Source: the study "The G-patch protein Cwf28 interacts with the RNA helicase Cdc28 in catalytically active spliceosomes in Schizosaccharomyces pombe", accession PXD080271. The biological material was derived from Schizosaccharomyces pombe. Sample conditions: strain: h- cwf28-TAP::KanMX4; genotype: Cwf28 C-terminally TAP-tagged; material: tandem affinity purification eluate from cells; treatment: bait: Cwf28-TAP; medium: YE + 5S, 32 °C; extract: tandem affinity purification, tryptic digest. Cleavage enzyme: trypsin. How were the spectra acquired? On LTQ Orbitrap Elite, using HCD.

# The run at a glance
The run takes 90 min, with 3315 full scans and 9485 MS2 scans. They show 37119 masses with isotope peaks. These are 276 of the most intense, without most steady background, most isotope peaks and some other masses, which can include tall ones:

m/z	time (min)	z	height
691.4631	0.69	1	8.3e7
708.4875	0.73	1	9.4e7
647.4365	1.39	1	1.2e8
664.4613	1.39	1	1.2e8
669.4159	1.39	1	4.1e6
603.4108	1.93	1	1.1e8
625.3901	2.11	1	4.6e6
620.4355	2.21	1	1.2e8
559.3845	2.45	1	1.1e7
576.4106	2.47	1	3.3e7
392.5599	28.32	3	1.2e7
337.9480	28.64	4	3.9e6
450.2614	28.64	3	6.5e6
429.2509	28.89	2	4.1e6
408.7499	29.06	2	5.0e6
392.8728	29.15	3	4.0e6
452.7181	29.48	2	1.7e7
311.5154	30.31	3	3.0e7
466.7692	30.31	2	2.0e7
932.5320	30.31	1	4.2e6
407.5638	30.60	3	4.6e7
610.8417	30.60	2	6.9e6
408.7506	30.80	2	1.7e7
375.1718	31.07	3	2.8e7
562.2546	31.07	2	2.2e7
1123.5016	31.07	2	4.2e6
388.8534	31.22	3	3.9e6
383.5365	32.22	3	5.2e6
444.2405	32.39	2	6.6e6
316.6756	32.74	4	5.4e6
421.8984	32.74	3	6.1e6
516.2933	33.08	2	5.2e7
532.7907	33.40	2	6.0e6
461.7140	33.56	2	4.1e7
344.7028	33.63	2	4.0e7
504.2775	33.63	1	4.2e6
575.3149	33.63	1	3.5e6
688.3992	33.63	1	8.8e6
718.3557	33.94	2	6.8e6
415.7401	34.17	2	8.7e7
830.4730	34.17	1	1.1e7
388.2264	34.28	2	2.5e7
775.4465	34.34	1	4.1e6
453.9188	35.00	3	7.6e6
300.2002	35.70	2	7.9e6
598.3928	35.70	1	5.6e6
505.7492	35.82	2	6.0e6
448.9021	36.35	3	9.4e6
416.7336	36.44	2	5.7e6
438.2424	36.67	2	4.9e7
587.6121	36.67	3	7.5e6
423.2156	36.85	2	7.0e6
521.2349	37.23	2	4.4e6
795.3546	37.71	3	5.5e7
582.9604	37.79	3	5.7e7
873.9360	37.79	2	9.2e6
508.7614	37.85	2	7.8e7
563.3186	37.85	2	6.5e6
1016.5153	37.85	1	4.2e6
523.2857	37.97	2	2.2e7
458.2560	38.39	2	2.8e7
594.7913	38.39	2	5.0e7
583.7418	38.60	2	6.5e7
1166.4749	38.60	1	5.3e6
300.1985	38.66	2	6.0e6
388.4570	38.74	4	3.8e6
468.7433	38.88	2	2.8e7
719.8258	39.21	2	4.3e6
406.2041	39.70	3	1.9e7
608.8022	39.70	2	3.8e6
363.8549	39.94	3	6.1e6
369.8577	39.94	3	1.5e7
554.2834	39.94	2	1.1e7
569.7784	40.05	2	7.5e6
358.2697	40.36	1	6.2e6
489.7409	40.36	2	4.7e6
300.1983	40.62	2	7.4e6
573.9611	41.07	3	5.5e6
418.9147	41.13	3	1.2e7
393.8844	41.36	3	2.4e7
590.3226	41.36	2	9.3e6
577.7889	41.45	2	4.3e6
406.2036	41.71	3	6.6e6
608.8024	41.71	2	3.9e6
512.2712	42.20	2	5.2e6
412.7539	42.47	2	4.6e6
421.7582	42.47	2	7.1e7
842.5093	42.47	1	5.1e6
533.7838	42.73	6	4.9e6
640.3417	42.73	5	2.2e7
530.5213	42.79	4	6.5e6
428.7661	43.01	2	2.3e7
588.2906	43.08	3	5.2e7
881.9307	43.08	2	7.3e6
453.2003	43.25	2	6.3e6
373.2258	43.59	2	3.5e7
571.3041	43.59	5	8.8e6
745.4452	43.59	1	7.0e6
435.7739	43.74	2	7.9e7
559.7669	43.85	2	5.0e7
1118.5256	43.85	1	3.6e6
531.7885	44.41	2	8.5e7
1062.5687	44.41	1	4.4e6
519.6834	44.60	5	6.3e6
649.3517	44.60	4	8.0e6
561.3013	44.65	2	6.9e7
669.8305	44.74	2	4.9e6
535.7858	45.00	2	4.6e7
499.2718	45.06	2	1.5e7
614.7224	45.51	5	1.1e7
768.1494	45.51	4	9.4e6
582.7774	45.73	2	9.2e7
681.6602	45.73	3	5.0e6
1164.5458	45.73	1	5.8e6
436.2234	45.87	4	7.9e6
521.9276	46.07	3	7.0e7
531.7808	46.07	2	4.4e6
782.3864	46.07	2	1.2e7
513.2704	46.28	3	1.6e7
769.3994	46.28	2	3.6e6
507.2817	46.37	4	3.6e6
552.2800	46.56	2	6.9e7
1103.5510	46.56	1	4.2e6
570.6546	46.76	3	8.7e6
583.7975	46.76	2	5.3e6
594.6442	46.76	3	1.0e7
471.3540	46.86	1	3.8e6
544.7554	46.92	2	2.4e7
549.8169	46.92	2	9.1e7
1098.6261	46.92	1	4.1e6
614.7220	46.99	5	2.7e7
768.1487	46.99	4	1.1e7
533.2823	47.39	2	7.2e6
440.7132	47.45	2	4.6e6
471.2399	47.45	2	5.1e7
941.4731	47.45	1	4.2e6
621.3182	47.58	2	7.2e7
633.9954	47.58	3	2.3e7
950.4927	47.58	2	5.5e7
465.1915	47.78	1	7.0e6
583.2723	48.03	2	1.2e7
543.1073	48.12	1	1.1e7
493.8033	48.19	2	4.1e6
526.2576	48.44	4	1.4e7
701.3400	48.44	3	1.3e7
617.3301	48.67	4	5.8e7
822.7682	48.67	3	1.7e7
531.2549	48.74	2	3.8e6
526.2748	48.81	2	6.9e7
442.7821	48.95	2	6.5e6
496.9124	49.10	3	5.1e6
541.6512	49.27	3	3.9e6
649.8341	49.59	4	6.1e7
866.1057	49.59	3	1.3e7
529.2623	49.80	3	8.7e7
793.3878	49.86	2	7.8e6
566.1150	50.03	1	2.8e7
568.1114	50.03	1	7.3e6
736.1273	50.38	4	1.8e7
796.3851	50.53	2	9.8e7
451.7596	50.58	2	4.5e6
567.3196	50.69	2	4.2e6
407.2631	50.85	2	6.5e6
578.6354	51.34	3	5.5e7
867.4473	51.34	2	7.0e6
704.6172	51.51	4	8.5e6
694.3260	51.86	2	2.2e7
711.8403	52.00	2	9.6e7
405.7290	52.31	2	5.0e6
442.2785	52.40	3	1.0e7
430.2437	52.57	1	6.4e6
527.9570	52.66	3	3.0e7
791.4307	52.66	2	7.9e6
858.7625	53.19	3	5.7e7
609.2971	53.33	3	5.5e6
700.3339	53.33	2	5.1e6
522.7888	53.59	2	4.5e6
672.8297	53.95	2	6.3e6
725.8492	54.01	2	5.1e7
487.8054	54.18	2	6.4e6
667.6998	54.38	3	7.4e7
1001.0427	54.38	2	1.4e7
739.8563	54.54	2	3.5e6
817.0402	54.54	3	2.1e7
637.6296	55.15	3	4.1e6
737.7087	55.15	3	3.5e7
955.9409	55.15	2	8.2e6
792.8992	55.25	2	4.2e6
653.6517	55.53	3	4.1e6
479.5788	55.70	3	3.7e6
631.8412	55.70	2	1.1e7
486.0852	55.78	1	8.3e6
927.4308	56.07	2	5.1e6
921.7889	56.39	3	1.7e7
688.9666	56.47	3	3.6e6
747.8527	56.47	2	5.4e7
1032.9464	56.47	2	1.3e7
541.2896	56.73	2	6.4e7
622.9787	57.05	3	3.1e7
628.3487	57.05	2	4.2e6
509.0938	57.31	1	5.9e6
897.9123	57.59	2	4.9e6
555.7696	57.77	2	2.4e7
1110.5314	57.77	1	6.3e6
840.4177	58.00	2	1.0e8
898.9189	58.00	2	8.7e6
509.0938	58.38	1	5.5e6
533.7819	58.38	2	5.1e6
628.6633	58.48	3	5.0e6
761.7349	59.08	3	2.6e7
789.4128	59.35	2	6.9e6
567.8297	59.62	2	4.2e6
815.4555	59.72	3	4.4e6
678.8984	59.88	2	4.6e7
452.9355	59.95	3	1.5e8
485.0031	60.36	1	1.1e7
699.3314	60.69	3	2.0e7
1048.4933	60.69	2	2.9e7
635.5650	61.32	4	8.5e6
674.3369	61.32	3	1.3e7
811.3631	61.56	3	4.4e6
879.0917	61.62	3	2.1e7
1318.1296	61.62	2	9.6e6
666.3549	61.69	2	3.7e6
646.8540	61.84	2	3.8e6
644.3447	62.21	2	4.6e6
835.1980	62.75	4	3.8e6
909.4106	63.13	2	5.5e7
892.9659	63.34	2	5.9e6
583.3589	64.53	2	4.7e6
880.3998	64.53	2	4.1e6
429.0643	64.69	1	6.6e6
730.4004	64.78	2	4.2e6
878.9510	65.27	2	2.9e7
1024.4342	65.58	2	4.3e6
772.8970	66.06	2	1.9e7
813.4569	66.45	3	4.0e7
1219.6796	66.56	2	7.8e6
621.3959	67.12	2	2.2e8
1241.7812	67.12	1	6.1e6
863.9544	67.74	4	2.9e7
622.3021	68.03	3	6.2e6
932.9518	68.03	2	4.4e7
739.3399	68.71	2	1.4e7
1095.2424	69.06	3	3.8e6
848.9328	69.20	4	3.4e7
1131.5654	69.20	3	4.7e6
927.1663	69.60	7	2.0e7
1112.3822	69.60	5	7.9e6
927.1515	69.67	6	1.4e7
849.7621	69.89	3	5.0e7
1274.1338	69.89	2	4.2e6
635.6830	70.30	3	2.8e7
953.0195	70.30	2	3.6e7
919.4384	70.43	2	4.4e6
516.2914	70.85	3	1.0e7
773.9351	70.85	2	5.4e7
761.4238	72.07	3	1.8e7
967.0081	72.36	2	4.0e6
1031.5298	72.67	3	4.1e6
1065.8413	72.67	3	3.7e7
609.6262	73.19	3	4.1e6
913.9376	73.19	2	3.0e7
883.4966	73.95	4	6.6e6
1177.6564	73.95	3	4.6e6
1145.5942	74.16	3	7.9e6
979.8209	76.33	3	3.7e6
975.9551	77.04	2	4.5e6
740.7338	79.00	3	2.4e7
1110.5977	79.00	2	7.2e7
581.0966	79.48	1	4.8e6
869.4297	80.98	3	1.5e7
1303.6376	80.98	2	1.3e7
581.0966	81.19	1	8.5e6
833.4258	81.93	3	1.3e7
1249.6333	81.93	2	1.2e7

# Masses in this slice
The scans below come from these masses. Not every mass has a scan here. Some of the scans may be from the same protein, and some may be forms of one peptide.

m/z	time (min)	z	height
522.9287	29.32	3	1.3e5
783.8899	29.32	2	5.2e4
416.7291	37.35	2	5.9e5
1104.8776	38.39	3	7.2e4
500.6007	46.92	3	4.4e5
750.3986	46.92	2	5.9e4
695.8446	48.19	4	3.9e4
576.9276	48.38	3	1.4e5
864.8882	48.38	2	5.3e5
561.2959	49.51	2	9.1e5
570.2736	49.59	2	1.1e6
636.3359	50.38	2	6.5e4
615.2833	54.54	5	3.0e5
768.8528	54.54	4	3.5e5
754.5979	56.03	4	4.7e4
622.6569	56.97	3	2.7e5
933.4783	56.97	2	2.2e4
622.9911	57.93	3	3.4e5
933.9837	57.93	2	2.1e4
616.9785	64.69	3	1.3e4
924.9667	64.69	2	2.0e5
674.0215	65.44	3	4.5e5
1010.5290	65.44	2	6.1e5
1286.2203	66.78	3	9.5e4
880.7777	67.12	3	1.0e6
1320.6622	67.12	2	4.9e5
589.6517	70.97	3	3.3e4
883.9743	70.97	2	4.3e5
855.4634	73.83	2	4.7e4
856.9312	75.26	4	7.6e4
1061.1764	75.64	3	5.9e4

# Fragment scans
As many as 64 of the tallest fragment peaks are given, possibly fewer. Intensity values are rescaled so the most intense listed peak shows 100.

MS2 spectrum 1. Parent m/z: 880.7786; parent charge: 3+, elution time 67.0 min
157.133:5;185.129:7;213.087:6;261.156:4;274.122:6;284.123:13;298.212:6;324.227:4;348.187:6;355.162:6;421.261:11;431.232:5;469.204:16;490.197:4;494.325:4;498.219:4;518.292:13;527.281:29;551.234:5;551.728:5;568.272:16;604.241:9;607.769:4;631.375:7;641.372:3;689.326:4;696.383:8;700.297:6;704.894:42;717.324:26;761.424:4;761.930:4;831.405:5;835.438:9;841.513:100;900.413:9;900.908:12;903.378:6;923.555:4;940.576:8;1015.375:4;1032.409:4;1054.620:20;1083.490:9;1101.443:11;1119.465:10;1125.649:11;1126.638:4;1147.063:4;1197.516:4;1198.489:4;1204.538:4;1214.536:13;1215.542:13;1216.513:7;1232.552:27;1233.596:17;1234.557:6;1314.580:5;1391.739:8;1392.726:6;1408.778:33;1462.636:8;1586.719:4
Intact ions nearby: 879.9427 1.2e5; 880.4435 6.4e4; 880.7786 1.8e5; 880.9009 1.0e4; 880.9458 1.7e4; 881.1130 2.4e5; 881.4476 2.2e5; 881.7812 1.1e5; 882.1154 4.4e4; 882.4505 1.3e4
Interpretation: LC(+57.02)DTNIGEESLPDAANVPLLGLSNK
ID confidence: almost certain
From: Elongator complex protein 2 (elp2, O94533)
Fragment annotation:
213.087	internal PD
261.156	y2
274.122	b2
284.123	internal PDA
324.227	internal PLL
348.187	y3
355.162	internal PDAA
421.261	y8^2
469.204	internal PDAAN
490.197	b4
518.292	y5
568.272	internal PDAANV
604.241	b5
631.375	y6
689.326	a6
696.383	y14-NH3^2
700.297	b6-NH3
704.894	y14^2
717.324	b6
761.424	y15^2
761.930	y15^2 iso1
841.513	y8
903.378	b8
923.555	y9-NH3
940.576	y9
1054.620	y10
1101.443	b10-H2O
1119.465	b10
1125.649	y11
1214.536	b11-H2O
1215.542	b11-NH3
1232.552	b11
1391.739	y14-NH3
1408.778	y14
1586.719	b15

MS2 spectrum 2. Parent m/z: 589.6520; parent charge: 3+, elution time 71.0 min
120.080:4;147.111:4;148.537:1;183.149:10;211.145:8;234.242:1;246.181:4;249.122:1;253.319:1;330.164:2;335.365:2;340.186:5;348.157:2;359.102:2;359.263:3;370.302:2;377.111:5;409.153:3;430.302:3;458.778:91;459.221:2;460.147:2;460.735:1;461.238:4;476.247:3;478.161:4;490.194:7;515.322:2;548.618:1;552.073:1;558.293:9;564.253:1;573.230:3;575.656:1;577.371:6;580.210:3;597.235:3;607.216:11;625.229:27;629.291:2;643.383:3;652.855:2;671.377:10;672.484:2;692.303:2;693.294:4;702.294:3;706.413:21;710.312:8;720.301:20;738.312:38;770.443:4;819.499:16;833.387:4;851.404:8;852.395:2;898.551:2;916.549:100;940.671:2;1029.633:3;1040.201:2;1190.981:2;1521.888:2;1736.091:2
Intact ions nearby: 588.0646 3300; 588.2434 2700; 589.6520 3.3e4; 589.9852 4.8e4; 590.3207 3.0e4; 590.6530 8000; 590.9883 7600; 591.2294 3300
Interpretation: FTC(+57.02)SEIIPLEFAIVK
ID confidence: almost certain
From: Elongator complex protein 2 (elp2, O94533)
Fragment annotation:
120.080	imm. F
147.111	y1
183.149	internal IP-CO
211.145	internal IP
246.181	y2
249.122	b2
330.164	internal SEI
340.186	internal PLE
348.157	internal EFA
359.102	internal C(+57.02)SE-H2O
359.263	y3
377.111	internal C(+57.02)SE
409.153	b3
430.302	y4
458.778	y8^2
461.238	internal LEFA
478.161	internal TC(+57.02)SE
490.194	internal C(+57.02)SEI
515.322	y9^2
558.293	internal PLEFA
577.371	y5
597.235	a5
607.216	b5-H2O
625.229	b5
671.377	internal PLEFAI
706.413	y6
710.312	a6
720.301	b6-H2O
738.312	b6
819.499	y7
833.387	b7-H2O
851.404	b7
916.549	y8
1029.633	y9

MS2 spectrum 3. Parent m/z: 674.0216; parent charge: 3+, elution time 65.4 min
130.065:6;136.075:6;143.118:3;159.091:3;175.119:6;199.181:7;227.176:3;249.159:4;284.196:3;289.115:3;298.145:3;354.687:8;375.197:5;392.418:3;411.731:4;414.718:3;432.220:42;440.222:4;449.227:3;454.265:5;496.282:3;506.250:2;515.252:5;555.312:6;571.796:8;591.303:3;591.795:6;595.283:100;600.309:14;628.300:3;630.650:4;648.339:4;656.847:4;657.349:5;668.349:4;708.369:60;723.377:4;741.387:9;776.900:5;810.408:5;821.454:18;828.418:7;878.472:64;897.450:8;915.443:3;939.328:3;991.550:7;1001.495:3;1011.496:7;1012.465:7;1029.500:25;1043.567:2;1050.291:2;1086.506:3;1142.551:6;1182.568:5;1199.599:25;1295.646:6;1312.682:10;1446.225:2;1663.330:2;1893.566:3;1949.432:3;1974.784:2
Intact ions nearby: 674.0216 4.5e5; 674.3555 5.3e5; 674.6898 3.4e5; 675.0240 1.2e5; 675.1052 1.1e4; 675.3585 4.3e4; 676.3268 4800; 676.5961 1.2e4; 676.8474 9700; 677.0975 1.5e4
Interpretation: IPTAATWSSNLGLIYGAER
ID confidence: highly likely
From: Elongator complex protein 2 (elp2, O94533)
Fragment annotation:
136.075	imm. Y
159.091	imm. W
175.119	y1
199.181	internal LI-CO
227.176	internal LI
284.196	a3
289.115	internal SSN
298.145	y5^2
354.687	y6^2
375.197	y3
432.220	y4
454.265	b5
496.282	y9^2
555.312	b6
595.283	y5
668.349	prec-NH3^3
708.369	y6
723.377	b7-H2O
741.387	b7
810.408	b8-H2O
821.454	y7
828.418	b8
878.472	y8
897.450	b9-H2O
991.550	y9
1011.496	b10-H2O
1012.465	b10-NH3
1029.500	b10
1182.568	b12-NH3
1199.599	b12
1295.646	b13-NH3
1312.682	b13

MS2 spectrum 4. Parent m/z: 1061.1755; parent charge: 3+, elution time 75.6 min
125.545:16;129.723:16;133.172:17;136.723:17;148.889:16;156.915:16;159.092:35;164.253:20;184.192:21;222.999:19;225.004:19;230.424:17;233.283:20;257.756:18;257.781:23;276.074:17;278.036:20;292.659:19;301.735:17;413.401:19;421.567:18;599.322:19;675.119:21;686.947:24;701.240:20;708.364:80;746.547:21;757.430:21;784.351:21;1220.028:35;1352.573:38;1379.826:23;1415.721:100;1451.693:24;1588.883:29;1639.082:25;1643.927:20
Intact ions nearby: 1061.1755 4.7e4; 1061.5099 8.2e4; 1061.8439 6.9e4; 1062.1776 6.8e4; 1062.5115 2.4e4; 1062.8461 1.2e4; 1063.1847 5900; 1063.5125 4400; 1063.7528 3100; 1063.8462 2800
Interpretation: EMILSSSADSSMIVWEPDTNTGIWVVTGR
ID confidence: about even
From: Elongator complex protein 2 (elp2, O94533), if the peptide is right
Fragment annotation:
159.092	imm. W
708.364	y13^2
1415.721	y13
1451.693	b14

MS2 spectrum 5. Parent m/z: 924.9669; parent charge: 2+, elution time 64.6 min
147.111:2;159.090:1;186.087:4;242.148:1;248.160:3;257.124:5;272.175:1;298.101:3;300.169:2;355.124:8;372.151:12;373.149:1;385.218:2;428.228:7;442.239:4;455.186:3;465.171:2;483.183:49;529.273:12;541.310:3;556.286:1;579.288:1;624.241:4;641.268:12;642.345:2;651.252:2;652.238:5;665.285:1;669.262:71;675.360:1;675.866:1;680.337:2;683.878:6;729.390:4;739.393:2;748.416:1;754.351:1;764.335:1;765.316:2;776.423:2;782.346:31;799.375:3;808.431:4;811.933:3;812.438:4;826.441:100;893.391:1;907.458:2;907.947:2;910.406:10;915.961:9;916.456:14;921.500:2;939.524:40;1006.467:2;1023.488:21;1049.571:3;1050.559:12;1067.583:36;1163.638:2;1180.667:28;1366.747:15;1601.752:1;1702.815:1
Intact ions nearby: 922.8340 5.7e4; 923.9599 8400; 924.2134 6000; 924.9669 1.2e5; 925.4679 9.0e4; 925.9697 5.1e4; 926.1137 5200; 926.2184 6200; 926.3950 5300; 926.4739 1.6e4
Interpretation: (-17.03)-QDAGQWLQLPSISGHTK
ID confidence: almost certain
From: Elongator complex protein 2 (elp2, O94533)
Fragment annotation:
147.111	y1
159.090	imm. W
186.087	internal GQ
242.148	internal LQ
248.160	y2
257.124	internal AGQ
272.175	internal WL-CO
298.101	b3
300.169	internal WL
355.124	b4
372.151	internal DAGQ
385.218	y3
428.228	internal QWL
442.239	y4
455.186	a5
465.171	b5-H2O
483.183	b5
529.273	y5
541.310	internal WLQL
556.286	internal QWLQ
579.288	internal PSISGH
641.268	a6
651.252	b6-H2O
652.238	b6-NH3
669.262	b6
675.360	y12-NH3^2
675.866	y12-NH3^2 iso1
683.878	y12^2
729.390	y7
739.393	y13-NH3^2
754.351	a7
764.335	b7-H2O
765.316	b7-NH3
776.423	y14^2
782.346	b7
808.431	y8-H2O
811.933	y15^2
812.438	y15^2 iso1
826.441	y8
910.406	b8
915.961	prec-H2O^2
916.456	prec-NH3^2
939.524	y9
1006.467	b9-NH3
1023.488	b9
1049.571	y10-H2O
1050.559	y10-NH3
1067.583	y10
1163.638	y11-NH3
1180.667	y11
1366.747	y12
1702.815	b16

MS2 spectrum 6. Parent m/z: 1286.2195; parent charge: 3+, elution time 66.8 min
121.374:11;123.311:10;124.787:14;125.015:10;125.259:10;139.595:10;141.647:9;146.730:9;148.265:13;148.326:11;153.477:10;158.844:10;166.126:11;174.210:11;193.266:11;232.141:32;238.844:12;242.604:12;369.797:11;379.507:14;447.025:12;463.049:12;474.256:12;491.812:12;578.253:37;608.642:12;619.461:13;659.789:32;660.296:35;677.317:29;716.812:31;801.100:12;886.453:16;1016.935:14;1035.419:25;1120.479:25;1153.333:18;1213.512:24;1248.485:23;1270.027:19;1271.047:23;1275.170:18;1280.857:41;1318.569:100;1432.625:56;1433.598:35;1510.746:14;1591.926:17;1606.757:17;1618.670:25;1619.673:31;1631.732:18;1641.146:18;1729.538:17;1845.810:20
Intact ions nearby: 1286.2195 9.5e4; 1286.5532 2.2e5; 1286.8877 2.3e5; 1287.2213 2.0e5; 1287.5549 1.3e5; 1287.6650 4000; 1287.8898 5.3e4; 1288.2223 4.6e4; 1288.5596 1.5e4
Interpretation: MGEMASSHGSTTATGSAGGFWGGLWNPNGNC(+57.02)VVC(+57.02)WGR
ID confidence: about even
From: Elongator complex protein 2 (elp2, O94533), if the peptide is right
Fragment annotation:
232.141	y2
578.253	y4
659.789	y11^2
660.296	y5-NH3
677.317	y5
716.812	y12^2
1248.485	b13
1270.027	b26^2
1318.569	y11
1432.625	y12
1618.670	y13
1619.673	y13 iso1
1845.810	y16

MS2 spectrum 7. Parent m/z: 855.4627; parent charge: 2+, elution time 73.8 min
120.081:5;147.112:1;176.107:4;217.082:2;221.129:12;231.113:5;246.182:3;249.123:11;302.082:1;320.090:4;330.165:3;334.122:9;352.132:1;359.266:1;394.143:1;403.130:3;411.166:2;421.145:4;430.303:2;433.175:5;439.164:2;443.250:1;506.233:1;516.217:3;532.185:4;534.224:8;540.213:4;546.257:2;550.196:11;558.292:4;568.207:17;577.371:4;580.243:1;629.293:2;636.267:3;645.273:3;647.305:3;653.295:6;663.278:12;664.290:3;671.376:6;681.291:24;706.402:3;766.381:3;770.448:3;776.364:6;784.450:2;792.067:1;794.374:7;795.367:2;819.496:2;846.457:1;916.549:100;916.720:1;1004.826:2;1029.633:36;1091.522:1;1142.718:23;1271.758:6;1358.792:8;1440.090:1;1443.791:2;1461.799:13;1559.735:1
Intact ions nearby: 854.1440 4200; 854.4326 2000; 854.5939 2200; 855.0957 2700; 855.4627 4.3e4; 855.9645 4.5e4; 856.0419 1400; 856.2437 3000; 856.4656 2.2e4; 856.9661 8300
Against scan 2, the neutral mass is about 57.02 Da lighter. The peaks in common include scan 2's y1, y2, y3, y4, y5, y7, y8 and y9. Moved by the same mass: scan 2's b3 to 352.132, b5 to 568.207, b6 to 681.291, b7 to 794.374.
Interpretation: FTCSEIIPLEFAIVK
ID confidence: almost certain
From: Elongator complex protein 2 (elp2, O94533)
Fragment annotation:
120.081	imm. F
147.112	y1
217.082	internal SE
221.129	a2
231.113	b2-H2O
246.182	y2
249.123	b2
302.082	internal CSE-H2O
320.090	internal CSE
330.165	internal SEI
334.122	b3-H2O
352.132	b3
359.266	y3
411.166	a4
430.303	y4
433.175	internal CSEI
439.164	b4
443.250	internal SEII
540.213	a5
550.196	b5-H2O
558.292	internal PLEFA
568.207	b5
577.371	y5
653.295	a6
663.278	b6-H2O
671.376	internal PLEFAI
681.291	b6
766.381	a7
776.364	b7-H2O
794.374	b7
819.496	y7
846.457	prec-H2O^2
916.549	y8
1029.633	y9
1142.718	y10
1271.758	y11
1358.792	y12
1443.791	y13-H2O
1461.799	y13

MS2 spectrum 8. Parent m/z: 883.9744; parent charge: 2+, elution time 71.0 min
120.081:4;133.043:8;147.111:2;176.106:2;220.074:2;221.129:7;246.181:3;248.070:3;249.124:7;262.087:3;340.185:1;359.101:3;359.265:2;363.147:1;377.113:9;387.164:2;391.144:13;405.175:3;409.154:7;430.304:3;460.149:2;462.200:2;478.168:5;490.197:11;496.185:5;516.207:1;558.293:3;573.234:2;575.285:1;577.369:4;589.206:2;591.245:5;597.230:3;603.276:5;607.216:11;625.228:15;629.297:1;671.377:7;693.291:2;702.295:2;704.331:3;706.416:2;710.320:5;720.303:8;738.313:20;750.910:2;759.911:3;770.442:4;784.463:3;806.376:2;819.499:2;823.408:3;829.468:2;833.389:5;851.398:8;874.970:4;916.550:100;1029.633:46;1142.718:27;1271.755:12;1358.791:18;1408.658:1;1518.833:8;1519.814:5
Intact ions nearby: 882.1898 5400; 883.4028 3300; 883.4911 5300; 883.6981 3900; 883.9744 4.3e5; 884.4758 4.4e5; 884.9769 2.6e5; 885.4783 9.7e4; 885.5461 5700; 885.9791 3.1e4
Same neutral mass as scan 2, in a different charge state and at about the same time. Recurring here: that scan's y2, y3, y4, y5, y6, y7, y8 and y9.
Interpretation: FTC(+57.02)SEIIPLEFAIVK
ID confidence: almost certain
From: Elongator complex protein 2 (elp2, O94533)
Fragment annotation:
120.081	imm. F
133.043	imm. C(cam)
147.111	y1
220.074	internal C(+57.02)S-CO
221.129	a2
246.181	y2
248.070	internal C(+57.02)S
249.124	b2
262.087	internal TC(+57.02)
340.185	internal PLE
359.101	internal C(+57.02)SE-H2O
359.265	y3
377.113	internal C(+57.02)SE
391.144	b3-H2O
409.154	b3
430.304	y4
490.197	internal C(+57.02)SEI
496.185	b4
558.293	internal PLEFA
577.369	y5
597.230	a5
607.216	b5-H2O
625.228	b5
671.377	internal PLEFAI
706.416	y6
710.320	a6
720.303	b6-H2O
738.313	b6
750.910	y13-H2O^2
759.911	y13^2
819.499	y7
833.389	b7-H2O
851.398	b7
874.970	prec-H2O^2
916.550	y8
1029.633	y9
1142.718	y10
1271.755	y11
1358.791	y12
1518.833	y13

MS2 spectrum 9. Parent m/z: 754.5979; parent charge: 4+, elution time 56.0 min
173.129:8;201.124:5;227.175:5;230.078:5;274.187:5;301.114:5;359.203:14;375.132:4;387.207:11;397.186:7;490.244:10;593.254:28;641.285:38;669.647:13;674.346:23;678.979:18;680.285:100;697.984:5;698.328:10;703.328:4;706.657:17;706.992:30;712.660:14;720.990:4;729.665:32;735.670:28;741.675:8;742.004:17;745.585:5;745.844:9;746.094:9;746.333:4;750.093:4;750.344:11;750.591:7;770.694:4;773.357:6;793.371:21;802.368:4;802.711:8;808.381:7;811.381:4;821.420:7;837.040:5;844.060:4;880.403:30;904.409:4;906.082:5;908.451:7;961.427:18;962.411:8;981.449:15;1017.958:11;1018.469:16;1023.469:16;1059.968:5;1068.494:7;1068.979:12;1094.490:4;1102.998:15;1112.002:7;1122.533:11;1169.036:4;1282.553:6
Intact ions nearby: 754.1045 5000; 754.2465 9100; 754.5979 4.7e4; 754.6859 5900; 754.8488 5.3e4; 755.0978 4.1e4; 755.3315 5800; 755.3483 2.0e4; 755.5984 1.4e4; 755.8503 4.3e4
Interpretation: DNAWHEMARPQIHGYDLTSISCMPSR
ID confidence: highly likely
From: Elongator complex protein 2 (elp2, O94533)
Fragment annotation:
173.129	internal SI-CO
201.124	internal SI
230.078	b2
301.114	b3
359.203	y3
397.186	y7^2
490.244	y4
593.254	y5
641.285	b16^3
678.979	b17^3
680.285	y6
712.660	b18^3
741.675	b19^3
742.004	b19^3 iso1
750.093	prec-H2O^4
750.344	prec-NH3^4
750.591	prec-NH3^4 iso1
793.371	y7
808.381	b21^3
880.403	y8
961.427	b16^2
981.449	y9
1017.958	b17^2
1018.469	b17^2 iso1
1059.968	b18-NH3^2
1068.494	b18^2
1102.998	b19-H2O^2
1112.002	b19^2

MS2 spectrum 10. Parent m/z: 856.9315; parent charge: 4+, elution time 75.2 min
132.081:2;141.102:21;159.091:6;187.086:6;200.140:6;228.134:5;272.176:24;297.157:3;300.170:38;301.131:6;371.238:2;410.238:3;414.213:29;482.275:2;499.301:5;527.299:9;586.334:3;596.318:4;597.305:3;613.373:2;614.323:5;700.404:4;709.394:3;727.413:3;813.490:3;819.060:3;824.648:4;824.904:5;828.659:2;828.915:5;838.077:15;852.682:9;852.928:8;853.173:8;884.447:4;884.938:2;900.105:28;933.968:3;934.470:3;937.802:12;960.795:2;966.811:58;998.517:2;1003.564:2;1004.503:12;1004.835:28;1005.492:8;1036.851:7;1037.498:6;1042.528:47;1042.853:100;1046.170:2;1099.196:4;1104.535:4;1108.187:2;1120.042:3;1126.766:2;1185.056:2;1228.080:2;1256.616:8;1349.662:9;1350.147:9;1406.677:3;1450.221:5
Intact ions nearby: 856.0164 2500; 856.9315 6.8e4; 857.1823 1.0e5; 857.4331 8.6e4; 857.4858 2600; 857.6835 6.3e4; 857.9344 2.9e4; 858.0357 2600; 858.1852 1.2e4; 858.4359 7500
Interpretation: LWNISLWGSEDEKVSEEFFESVLSNKPVR
ID confidence: almost certain
From: Elongator complex protein 2 (elp2, O94533)
Fragment annotation:
159.091	imm. W
200.140	internal NI-CO
228.134	internal NI
272.176	a2
300.170	b2
301.131	internal WN
371.238	y3
414.213	b3
499.301	a4
527.299	b4
586.334	a5
596.318	b5-H2O
597.305	b5-NH3
613.373	y5
614.323	b5
700.404	y6
709.394	b6-H2O
727.413	b6
813.490	y7
819.060	y21^3
828.659	y28^4
828.915	y28^4 iso1
838.077	y22^3
852.682	prec-NH3^4
852.928	prec-NH3^4 iso1
853.173	prec-NH3^4 iso2
884.447	y15^2
900.105	y23^3
933.968	y16^2
934.470	y16^2 iso1
937.802	y24^3
966.811	y25^3
1004.503	y26^3
1004.835	y26^3 iso1
1042.528	y27^3
1104.535	y28^3
1228.080	y21^2
1256.616	y22^2
1349.662	y23^2
1406.677	b24^2

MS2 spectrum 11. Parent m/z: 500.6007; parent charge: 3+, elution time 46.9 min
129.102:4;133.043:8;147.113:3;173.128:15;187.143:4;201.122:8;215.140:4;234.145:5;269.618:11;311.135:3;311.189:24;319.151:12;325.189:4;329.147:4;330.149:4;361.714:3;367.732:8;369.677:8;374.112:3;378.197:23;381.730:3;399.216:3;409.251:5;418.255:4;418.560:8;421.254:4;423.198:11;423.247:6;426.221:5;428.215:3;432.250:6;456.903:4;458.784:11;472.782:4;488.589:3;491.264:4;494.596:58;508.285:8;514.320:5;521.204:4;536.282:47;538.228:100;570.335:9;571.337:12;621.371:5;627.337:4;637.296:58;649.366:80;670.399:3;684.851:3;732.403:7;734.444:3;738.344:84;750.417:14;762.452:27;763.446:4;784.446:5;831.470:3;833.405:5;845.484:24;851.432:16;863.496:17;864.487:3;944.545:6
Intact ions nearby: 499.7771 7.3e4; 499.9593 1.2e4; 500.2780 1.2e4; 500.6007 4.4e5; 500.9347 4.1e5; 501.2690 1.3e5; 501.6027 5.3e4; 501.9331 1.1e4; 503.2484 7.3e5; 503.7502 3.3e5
Interpretation: LDHGIILTVC(+57.02)GSSK
ID confidence: almost certain
From: Elongator complex protein 2 (elp2, O94533)
Fragment annotation:
129.102	y1-H2O
133.043	imm. C(cam)
147.113	y1
187.143	internal LT-CO
201.122	a2
215.140	internal LT
234.145	y2
269.618	y5^2
319.151	y6^2
325.189	b6^2
369.677	y7^2
378.197	y4
381.730	b7^2
421.254	internal HGII
423.198	b4
423.247	b8-H2O^2
426.221	y8^2
432.250	b8^2
472.782	b9-H2O^2
494.596	prec-H2O^3
508.285	a5
521.204	y5-NH3
536.282	b5
538.228	y5
621.371	a6
627.337	y12-H2O^2
637.296	y6
649.366	b6
684.851	y13-H2O^2
738.344	y7
762.452	b7
845.484	b8-H2O
851.432	y8
863.496	b8

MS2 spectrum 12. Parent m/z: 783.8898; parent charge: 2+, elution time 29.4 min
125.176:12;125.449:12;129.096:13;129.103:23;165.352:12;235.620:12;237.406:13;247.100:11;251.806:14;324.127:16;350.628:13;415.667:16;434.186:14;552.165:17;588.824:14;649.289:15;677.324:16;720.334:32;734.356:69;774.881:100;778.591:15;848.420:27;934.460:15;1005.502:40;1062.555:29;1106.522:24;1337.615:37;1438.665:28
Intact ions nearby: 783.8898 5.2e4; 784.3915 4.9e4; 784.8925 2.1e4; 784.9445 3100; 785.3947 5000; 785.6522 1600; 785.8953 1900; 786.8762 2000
Interpretation: KTSGSTATLASGSQDR
ID confidence: almost certain
From: Elongator complex protein 2 (elp2, O94533)
Fragment annotation:
649.289	y6
720.334	y7
734.356	b8
774.881	prec-H2O^2
934.460	y9
1005.502	b11
1062.555	b12
1106.522	y11
1337.615	y14
1438.665	y15

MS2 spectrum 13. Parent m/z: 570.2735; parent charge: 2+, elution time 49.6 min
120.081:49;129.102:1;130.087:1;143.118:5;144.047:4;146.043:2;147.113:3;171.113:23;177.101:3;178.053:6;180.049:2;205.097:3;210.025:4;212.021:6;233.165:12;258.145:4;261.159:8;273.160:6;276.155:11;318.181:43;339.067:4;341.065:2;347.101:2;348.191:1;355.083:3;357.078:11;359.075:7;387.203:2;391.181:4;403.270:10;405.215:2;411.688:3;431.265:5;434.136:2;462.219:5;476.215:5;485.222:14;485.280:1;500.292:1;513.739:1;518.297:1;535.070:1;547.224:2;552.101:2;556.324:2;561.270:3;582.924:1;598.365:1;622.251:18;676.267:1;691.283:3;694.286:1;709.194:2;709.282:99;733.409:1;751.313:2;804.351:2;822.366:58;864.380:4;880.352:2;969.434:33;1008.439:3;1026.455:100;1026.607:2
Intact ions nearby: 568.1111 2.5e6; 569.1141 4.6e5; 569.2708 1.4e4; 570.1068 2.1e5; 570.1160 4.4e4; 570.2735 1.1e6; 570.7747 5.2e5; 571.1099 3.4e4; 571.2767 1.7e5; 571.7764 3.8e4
Interpretation: IGFLSC(+57.02)ADEK
ID confidence: almost certain
From: Elongator complex protein 2 (elp2, O94533)
Fragment annotation:
120.081	imm. F
129.102	y1-H2O
130.087	y1-NH3
143.118	a2
147.113	y1
171.113	b2
177.101	internal GF-CO
205.097	internal GF
233.165	internal FL-CO
258.145	y2-H2O
261.159	internal FL
276.155	y2
318.181	b3
347.101	internal C(+57.02)AD
348.191	internal FLS
391.181	y3
403.270	a4
405.215	internal GFLS
411.688	y7^2
431.265	b4
434.136	internal SC(+57.02)AD
462.219	y4
476.215	y8-H2O^2
485.222	y8^2
518.297	b5
561.270	prec-H2O^2
622.251	y5
709.282	y6
804.351	y7-H2O
822.366	y7
969.434	y8
1008.439	y9-H2O
1026.455	y9

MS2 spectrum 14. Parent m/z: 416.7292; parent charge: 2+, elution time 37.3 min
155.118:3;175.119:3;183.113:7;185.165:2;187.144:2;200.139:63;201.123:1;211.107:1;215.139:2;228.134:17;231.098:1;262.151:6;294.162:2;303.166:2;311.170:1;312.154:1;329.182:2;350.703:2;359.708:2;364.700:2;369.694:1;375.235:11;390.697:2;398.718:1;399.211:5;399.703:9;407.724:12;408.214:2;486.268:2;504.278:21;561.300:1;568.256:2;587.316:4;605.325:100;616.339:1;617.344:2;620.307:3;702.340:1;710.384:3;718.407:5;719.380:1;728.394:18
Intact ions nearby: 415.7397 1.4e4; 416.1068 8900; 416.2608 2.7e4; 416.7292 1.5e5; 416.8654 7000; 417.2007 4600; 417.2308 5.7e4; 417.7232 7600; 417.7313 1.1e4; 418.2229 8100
Interpretation: NLTEISR
ID confidence: almost certain
From: Elongator complex protein 2 (elp2, O94533)
Fragment annotation:
175.119	y1
183.113	internal IS-H2O
187.144	internal LT-CO
200.139	a2
201.123	internal IS
211.107	b2-NH3
215.139	internal LT
228.134	b2
231.098	internal TE
262.151	y2
294.162	y5-H2O^2
303.166	y5^2
311.170	b3-H2O
312.154	b3-NH3
329.182	b3
350.703	y6-H2O^2
359.708	y6^2
375.235	y3
407.724	prec-H2O^2
408.214	prec-NH3^2
486.268	y4-H2O
504.278	y4
587.316	y5-H2O
605.325	y5
718.407	y6

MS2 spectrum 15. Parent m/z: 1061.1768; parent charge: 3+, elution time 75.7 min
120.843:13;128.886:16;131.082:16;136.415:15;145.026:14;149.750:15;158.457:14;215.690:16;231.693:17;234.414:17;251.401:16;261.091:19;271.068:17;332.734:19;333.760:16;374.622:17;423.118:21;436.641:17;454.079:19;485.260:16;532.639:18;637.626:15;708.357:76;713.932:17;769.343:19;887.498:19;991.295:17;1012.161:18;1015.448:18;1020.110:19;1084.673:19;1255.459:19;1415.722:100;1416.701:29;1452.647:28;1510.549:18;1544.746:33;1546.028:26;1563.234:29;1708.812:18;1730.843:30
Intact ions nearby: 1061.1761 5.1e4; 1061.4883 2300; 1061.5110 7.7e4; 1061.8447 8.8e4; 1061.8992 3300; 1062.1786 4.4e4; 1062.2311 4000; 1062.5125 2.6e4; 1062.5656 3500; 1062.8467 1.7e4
Interpretation: EMILSSSADSSMIVWEPDTNTGIWVVTGR
ID confidence: about even
From: Elongator complex protein 2 (elp2, O94533), if the peptide is right
Fragment annotation:
261.091	b2
708.357	y13^2
887.498	y8
1415.722	y13
1544.746	y14
1730.843	y15

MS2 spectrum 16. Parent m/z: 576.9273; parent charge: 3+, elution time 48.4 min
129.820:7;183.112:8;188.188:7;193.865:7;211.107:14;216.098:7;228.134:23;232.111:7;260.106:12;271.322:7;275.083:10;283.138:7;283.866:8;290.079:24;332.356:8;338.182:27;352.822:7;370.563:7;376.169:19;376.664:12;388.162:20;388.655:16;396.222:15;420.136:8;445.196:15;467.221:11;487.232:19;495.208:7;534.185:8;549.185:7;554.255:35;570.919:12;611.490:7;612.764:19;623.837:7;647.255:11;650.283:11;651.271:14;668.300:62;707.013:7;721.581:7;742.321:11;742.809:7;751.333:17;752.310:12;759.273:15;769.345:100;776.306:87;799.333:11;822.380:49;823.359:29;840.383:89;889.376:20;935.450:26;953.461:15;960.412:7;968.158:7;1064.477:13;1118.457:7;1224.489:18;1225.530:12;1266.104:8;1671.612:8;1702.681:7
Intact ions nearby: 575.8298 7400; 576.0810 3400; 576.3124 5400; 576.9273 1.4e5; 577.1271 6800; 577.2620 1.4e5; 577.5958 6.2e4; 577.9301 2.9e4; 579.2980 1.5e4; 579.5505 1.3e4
Interpretation: INC(+57.02)VC(+57.02)ELATNSEYR
ID confidence: almost certain
From: Elongator complex protein 2 (elp2, O94533)
Fragment annotation:
211.107	b2-NH3
216.098	internal TN
228.134	b2
232.111	internal C(+57.02)V-CO
260.106	internal C(+57.02)V
290.079	internal C(+57.02)E
338.182	y2
376.169	y6-H2O^2
376.664	y6-NH3^2
388.162	b3
420.136	internal C(+57.02)VC(+57.02)
467.221	y3
487.232	b4
554.255	y4
570.919	prec-H2O^3
612.764	y10-H2O^2
647.255	b5
650.283	y5-H2O
651.271	y5-NH3
668.300	y5
742.321	y12-H2O^2
742.809	y12-NH3^2
751.333	y12^2
752.310	y6-NH3
759.273	b6-NH3
769.345	y6
776.306	b6
799.333	y13-H2O^2
822.380	y7-H2O
823.359	y7-NH3
840.383	y7
889.376	b7
935.450	y8-H2O
953.461	y8
960.412	b8
1225.530	y10-NH3

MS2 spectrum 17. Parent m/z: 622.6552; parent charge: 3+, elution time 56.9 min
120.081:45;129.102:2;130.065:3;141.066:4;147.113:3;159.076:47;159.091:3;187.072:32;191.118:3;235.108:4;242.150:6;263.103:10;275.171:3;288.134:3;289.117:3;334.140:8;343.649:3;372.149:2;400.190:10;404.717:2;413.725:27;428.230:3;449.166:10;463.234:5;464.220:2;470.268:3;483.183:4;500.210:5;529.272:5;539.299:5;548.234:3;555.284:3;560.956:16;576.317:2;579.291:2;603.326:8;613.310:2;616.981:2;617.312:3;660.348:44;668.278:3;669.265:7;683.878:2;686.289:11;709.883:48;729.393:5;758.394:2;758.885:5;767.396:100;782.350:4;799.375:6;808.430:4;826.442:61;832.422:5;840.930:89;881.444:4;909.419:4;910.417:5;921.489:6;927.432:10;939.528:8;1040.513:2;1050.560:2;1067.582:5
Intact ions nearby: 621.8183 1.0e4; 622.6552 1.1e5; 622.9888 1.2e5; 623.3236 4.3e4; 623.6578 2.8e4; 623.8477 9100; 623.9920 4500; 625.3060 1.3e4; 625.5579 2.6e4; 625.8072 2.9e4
Against scan 5, this peptide measures about 17.02 Da heavier. The peaks in common include scan 5's y1, y5, y7, y8, y9, y10 and y12^2. Shifted by that mass: scan 5's b4 to 372.149, b5 to 500.210, b6 to 686.289, b7 to 799.375, b8 to 927.432.
Interpretation: QDAGQWLQLPSISGHTK
ID confidence: almost certain
From: Elongator complex protein 2 (elp2, O94533)
Fragment annotation:
129.102	y1-H2O
147.113	y1
159.091	imm. W
372.149	b4
404.717	y8-H2O^2
413.725	y8^2
428.230	internal QWL
470.268	y9^2
483.183	b5-NH3
500.210	b5
529.272	y5
579.291	internal PSISGH
616.981	prec-NH3^3
617.312	prec-NH3^3 iso1
668.278	b6-H2O
669.265	b6-NH3
683.878	y12^2
686.289	b6
729.393	y7
782.350	b7-NH3
799.375	b7
808.430	y8-H2O
826.442	y8
909.419	b8-H2O
927.432	b8
939.528	y9
1040.513	b9
1050.560	y10-NH3
1067.582	y10

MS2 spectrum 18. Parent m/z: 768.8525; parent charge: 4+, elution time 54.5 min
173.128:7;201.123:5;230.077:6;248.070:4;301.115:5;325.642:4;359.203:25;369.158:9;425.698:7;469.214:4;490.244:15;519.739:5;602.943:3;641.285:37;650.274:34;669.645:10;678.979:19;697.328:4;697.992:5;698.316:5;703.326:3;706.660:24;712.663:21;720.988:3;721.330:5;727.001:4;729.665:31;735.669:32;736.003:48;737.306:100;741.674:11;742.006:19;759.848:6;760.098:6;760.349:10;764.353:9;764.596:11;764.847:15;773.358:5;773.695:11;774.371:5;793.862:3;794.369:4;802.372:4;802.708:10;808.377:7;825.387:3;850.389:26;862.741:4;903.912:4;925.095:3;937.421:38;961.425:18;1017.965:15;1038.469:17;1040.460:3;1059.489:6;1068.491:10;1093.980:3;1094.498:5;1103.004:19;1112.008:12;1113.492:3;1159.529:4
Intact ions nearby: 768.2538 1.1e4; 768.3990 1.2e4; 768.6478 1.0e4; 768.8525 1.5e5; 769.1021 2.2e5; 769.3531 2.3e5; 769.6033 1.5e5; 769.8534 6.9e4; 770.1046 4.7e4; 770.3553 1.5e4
Relative to scan 9, this peptide measures about 57.02 Da heavier. The peaks in common include scan 9's b17^3, b18^2, b18^3, b19^2, b19^3, b21^3, y3 and y4. Shifted by that mass, divided by the ion's charge: that scan's y5 to 650.274, y6 to 737.306, y7 to 850.389, y7^2 to 425.698, y8 to 937.421.
Interpretation: DNAWHEMARPQIHGYDLTSISC(+57.02)MPSR
ID confidence: almost certain
From: Elongator complex protein 2 (elp2, O94533)
Fragment annotation:
173.128	internal SI-CO
201.123	internal SI
230.077	b2
248.070	internal SC(+57.02)
301.115	b3
325.642	y5^2
359.203	y3
369.158	y6^2
425.698	y7^2
469.214	y8^2
490.244	y4
519.739	y9^2
602.943	b15^3
641.285	b16^3
650.274	y5
678.979	b17^3
712.663	b18^3
737.306	y6
741.674	b19^3
742.006	b19^3 iso1
764.353	prec-H2O^4
764.596	prec-NH3^4
764.847	prec-NH3^4 iso1
793.862	b13^2
794.369	b13^2 iso1
808.377	b21^3
850.389	y7
862.741	y22^3
903.912	b15^2
937.421	y8
961.425	b16^2
1017.965	b17^2
1038.469	y9
1059.489	b18-H2O^2
1068.491	b18^2
1103.004	b19-H2O^2
1112.008	b19^2

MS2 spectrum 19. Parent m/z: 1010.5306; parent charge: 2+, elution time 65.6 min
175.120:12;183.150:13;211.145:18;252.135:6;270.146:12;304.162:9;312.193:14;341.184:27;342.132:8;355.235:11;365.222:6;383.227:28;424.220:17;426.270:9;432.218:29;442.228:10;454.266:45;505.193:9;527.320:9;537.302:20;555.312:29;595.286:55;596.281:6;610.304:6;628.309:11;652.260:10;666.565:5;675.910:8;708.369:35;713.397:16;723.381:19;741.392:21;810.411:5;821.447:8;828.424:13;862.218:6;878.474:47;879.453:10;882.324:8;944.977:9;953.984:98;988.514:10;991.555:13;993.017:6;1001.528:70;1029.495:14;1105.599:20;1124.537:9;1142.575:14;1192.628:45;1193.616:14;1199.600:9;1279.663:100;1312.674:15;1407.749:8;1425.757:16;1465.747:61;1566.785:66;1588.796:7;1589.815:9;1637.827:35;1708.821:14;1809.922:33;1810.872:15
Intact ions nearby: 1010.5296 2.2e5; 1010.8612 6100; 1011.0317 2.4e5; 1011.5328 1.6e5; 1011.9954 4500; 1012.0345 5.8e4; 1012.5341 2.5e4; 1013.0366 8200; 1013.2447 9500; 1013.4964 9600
Same neutral mass as scan 3, in a different charge state and at about the same time. Recurring here: scan 3's b13, y1, y4, y5, y6, y7, y8 and y9.
Interpretation: IPTAATWSSNLGLIYGAER
ID confidence: almost certain
From: Elongator complex protein 2 (elp2, O94533)
Fragment annotation:
175.120	y1
183.150	a2
211.145	b2
252.135	internal PTA-H2O
270.146	internal PTA
304.162	y2
312.193	b3
341.184	internal PTAA
355.235	a4
365.222	b4-H2O
383.227	b4
426.270	a5
432.218	y4
442.228	internal PTAAT
454.266	b5
527.320	a6
537.302	b6-H2O
555.312	b6
595.286	y5
628.309	internal PTAATW
708.369	y6
713.397	a7
723.381	b7-H2O
741.392	b7
810.411	b8-H2O
821.447	y7
828.424	b8
878.474	y8
944.977	y18-H2O^2
953.984	y18^2
991.555	y9
1001.528	prec-H2O^2
1029.495	b10
1105.599	y10
1142.575	b11
1192.628	y11
1199.600	b12
1279.663	y12
1312.674	b13
1407.749	b14-H2O
1425.757	b14
1465.747	y13
1566.785	y14
1637.827	y15
1809.922	y17

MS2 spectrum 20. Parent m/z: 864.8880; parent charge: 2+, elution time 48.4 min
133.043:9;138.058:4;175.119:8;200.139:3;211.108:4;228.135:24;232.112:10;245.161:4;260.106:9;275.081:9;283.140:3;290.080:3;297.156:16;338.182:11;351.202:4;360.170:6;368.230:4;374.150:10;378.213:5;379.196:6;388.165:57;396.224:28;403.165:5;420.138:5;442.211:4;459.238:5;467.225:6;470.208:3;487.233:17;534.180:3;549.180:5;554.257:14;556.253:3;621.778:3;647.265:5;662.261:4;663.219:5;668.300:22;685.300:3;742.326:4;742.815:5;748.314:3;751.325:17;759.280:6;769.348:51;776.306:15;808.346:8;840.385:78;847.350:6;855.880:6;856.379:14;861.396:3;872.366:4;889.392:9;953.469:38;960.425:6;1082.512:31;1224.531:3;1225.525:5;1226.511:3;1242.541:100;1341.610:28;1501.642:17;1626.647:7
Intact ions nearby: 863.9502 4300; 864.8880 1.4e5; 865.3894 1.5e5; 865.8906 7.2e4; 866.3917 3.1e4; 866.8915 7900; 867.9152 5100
The same neutral mass as scan 16, at another charge and at about the same time. The peaks in common include scan 16's y2, y3, y4, y5, y6, y7, y8 and y12^2.
Interpretation: INC(+57.02)VC(+57.02)ELATNSEYR
ID confidence: almost certain
From: Elongator complex protein 2 (elp2, O94533)
Fragment annotation:
133.043	imm. C(cam)
175.119	y1
200.139	a2
211.108	b2-NH3
228.135	b2
232.112	internal C(+57.02)V-CO
260.106	internal C(+57.02)V
275.081	internal NC(+57.02)
290.080	internal C(+57.02)E
338.182	y2
360.170	a3
374.150	internal NC(+57.02)V
388.165	b3
403.165	internal C(+57.02)EL
420.138	internal C(+57.02)VC(+57.02)
459.238	a4
467.225	y3
470.208	b4-NH3
487.233	b4
534.180	internal NC(+57.02)VC(+57.02)
549.180	internal C(+57.02)VC(+57.02)E
554.257	y4
621.778	y10^2
647.265	b5
668.300	y5
742.326	y12-H2O^2
742.815	y12-NH3^2
748.314	a6
751.325	y12^2
759.280	b6-NH3
769.348	y6
776.306	b6
808.346	y13^2
840.385	y7
855.880	prec-H2O^2
856.379	prec-NH3^2
861.396	a7
872.366	b7-NH3
889.392	b7
953.469	y8
960.425	b8
1082.512	y9
1224.531	y10-H2O
1225.525	y10-NH3
1242.541	y10
1341.610	y11
1501.642	y12

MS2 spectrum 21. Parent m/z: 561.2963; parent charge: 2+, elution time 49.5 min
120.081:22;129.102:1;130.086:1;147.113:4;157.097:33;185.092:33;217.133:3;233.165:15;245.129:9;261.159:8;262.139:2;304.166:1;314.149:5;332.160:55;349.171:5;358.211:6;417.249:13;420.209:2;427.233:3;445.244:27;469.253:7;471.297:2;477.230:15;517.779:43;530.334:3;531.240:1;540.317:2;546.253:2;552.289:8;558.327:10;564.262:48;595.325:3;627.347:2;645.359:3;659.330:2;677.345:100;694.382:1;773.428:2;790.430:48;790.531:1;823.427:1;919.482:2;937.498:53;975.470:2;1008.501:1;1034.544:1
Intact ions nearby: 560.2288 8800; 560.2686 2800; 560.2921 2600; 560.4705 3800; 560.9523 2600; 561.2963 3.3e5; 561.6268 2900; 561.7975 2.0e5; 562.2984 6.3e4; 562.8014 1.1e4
Interpretation: SPFILSGASDK
ID confidence: almost certain
From: Elongator complex protein 2 (elp2, O94533)
Fragment annotation:
120.081	imm. F
129.102	y1-H2O
130.086	y1-NH3
147.113	y1
157.097	a2
185.092	b2
217.133	internal PF-CO
233.165	internal FI-CO
245.129	internal PF
261.159	internal FI
262.139	y2
304.166	a3
314.149	b3-H2O
332.160	b3
349.171	y3
358.211	internal PFI
417.249	a4
420.209	y4
427.233	b4-H2O
445.244	b4
469.253	y9^2
471.297	internal PFIL
477.230	y5
517.779	y10^2
530.334	a5
540.317	b5-H2O
546.253	y6-H2O
552.289	prec-H2O^2
558.327	b5
564.262	y6
627.347	b6-H2O
645.359	b6
659.330	y7-H2O
677.345	y7
790.430	y8
919.482	y9-H2O
937.498	y9
975.470	b10
1034.544	y10

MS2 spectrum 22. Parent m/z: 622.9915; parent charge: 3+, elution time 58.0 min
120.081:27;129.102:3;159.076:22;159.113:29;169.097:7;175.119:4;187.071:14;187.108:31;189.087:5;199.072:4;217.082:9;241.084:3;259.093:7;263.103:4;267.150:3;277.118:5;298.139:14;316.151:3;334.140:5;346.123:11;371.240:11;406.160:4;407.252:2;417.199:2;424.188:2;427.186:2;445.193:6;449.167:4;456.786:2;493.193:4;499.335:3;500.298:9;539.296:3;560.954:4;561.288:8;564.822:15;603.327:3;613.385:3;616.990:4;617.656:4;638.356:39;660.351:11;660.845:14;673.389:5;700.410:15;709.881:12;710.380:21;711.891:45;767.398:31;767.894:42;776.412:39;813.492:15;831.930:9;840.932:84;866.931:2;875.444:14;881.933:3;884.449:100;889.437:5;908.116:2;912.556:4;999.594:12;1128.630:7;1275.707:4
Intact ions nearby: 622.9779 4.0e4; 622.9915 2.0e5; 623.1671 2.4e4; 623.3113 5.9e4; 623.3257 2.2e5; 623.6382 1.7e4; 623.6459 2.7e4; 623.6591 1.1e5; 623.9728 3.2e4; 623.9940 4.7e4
Relative to scan 10, the neutral mass is about 1557.74 Da lighter. Recurring here: scan 10's y3, y6, y7 and y15^2.
Interpretation: VSEEFFESVLSNKPVR
ID confidence: almost certain
From: Elongator complex protein 2 (elp2, O94533)
Fragment annotation:
120.081	imm. F
159.113	a2
169.097	b2-H2O
175.119	y1
187.108	b2
189.087	internal SE-CO
199.072	internal SE-H2O
217.082	internal SE
241.084	internal EE-H2O
259.093	internal EE
277.118	internal EF
298.139	b3-H2O
316.151	b3
346.123	internal SEE
371.240	y3
406.160	internal EEF
407.252	y7^2
417.199	a4
424.188	internal EFF
427.186	b4-H2O
445.193	b4
456.786	y8^2
493.193	internal SEEF
499.335	y4
500.298	y9^2
560.954	y14^3
561.288	y14^3 iso1
564.822	y10^2
616.990	prec-H2O^3
638.356	y11^2
700.410	y6
711.891	y12^2
767.894	y13-NH3^2
776.412	y13^2
813.492	y7
831.930	y14-H2O^2
840.932	y14^2
875.444	y15-H2O^2
884.449	y15^2
912.556	y8
999.594	y9
1128.630	y10
1275.707	y11

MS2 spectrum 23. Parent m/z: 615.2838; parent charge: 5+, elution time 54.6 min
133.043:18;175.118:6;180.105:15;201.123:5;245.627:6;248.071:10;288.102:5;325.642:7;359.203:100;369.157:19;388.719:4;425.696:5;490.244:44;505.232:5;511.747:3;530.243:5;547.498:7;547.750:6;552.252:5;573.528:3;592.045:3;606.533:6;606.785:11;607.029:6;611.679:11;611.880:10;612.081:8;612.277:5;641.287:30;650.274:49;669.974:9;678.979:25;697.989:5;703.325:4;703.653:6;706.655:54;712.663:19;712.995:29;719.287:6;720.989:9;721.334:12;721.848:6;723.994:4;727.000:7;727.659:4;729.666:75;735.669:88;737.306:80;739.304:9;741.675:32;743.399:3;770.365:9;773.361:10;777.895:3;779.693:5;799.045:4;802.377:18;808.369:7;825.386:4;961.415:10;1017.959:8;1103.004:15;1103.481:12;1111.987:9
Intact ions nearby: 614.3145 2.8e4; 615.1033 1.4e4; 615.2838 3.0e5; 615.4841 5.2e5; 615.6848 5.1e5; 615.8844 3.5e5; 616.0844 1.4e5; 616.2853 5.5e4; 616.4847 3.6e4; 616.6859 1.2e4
The same neutral mass as scan 18, at another charge and at about the same time. Recurring here: that scan's b21^3, y3, y4, y5, y5^2, y6, y6^2 and y7^2.
Interpretation: DNAWHEMARPQIHGYDLTSISC(+57.02)MPSR
ID confidence: highly likely
From: Elongator complex protein 2 (elp2, O94533)
Fragment annotation:
133.043	imm. C(cam)
175.118	y1
180.105	y3^2
201.123	internal SI
245.627	y4^2
248.071	internal SC(+57.02)
325.642	y5^2
359.203	y3
369.157	y6^2
425.696	y7^2
490.244	y4
611.679	prec-H2O^5
611.880	prec-NH3^5
612.081	prec-NH3^5 iso1
612.277	prec-NH3^5 iso2
641.287	b16^3
650.274	y5
678.979	b17^3
712.663	b18^3
712.995	b18^3 iso1
719.287	y6-H2O
737.306	y6
741.675	b19^3
808.369	b21^3
961.415	b16^2
1017.959	b17^2
1103.004	b19-H2O^2
1103.481	b19-NH3^2
1111.987	b19^2

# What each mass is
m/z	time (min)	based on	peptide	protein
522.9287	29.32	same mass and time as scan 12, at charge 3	KTSGSTATLASGSQDR	elp2
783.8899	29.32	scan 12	KTSGSTATLASGSQDR	elp2
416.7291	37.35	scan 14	NLTEISR	elp2
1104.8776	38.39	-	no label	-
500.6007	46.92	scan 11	LDHGIILTVC(+57.02)GSSK	elp2
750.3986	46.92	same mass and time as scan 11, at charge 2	LDHGIILTVC(+57.02)GSSK	elp2
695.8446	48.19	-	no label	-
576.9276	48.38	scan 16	INC(+57.02)VC(+57.02)ELATNSEYR	elp2
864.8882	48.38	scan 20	INC(+57.02)VC(+57.02)ELATNSEYR	elp2
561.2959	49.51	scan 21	SPFILSGASDK	elp2
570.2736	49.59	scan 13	IGFLSC(+57.02)ADEK	elp2
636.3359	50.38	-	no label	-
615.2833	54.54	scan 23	DNAWHEMARPQIHGYDLTSISC(+57.02)MPSR	elp2
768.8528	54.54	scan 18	DNAWHEMARPQIHGYDLTSISC(+57.02)MPSR	elp2
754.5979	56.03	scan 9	DNAWHEMARPQIHGYDLTSISCMPSR	elp2
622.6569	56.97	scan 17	QDAGQWLQLPSISGHTK	elp2
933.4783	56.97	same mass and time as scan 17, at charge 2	QDAGQWLQLPSISGHTK	elp2
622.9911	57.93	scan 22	VSEEFFESVLSNKPVR	elp2
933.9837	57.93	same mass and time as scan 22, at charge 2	VSEEFFESVLSNKPVR	elp2
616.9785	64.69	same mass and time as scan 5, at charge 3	(-17.03)-QDAGQWLQLPSISGHTK	elp2
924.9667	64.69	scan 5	(-17.03)-QDAGQWLQLPSISGHTK	elp2
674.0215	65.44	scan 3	IPTAATWSSNLGLIYGAER	elp2
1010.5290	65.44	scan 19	IPTAATWSSNLGLIYGAER	elp2
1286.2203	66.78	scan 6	MGEMASSHGSTTATGSAGGFWGGLWNPNGNC(+57.02)VVC(+57.02)WGR (uncertain)	elp2, if the peptide is right
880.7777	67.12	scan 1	LC(+57.02)DTNIGEESLPDAANVPLLGLSNK	elp2
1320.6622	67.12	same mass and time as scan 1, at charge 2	LC(+57.02)DTNIGEESLPDAANVPLLGLSNK	elp2
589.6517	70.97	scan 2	FTC(+57.02)SEIIPLEFAIVK	elp2
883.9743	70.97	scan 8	FTC(+57.02)SEIIPLEFAIVK	elp2
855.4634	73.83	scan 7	FTCSEIIPLEFAIVK	elp2
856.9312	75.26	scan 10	LWNISLWGSEDEKVSEEFFESVLSNKPVR	elp2
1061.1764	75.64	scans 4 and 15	EMILSSSADSSMIVWEPDTNTGIWVVTGR (uncertain)	elp2, if the peptide is right

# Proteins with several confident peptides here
- Scans 1, 2, 3, 5, 7, 8, 9, 10, 11, 12, 13, 14, 16, 17, 18, 19, 20, 21, 22 and 23: 13 peptides of Elongator complex protein 2 (elp2, O94533). These scans cover residues 14-32, 54-78, 132-167, 201-216, 220-248, 355-371, 403-438 and 456-480 of its 760 residues. Scans 4, 6 and 15 may belong here too.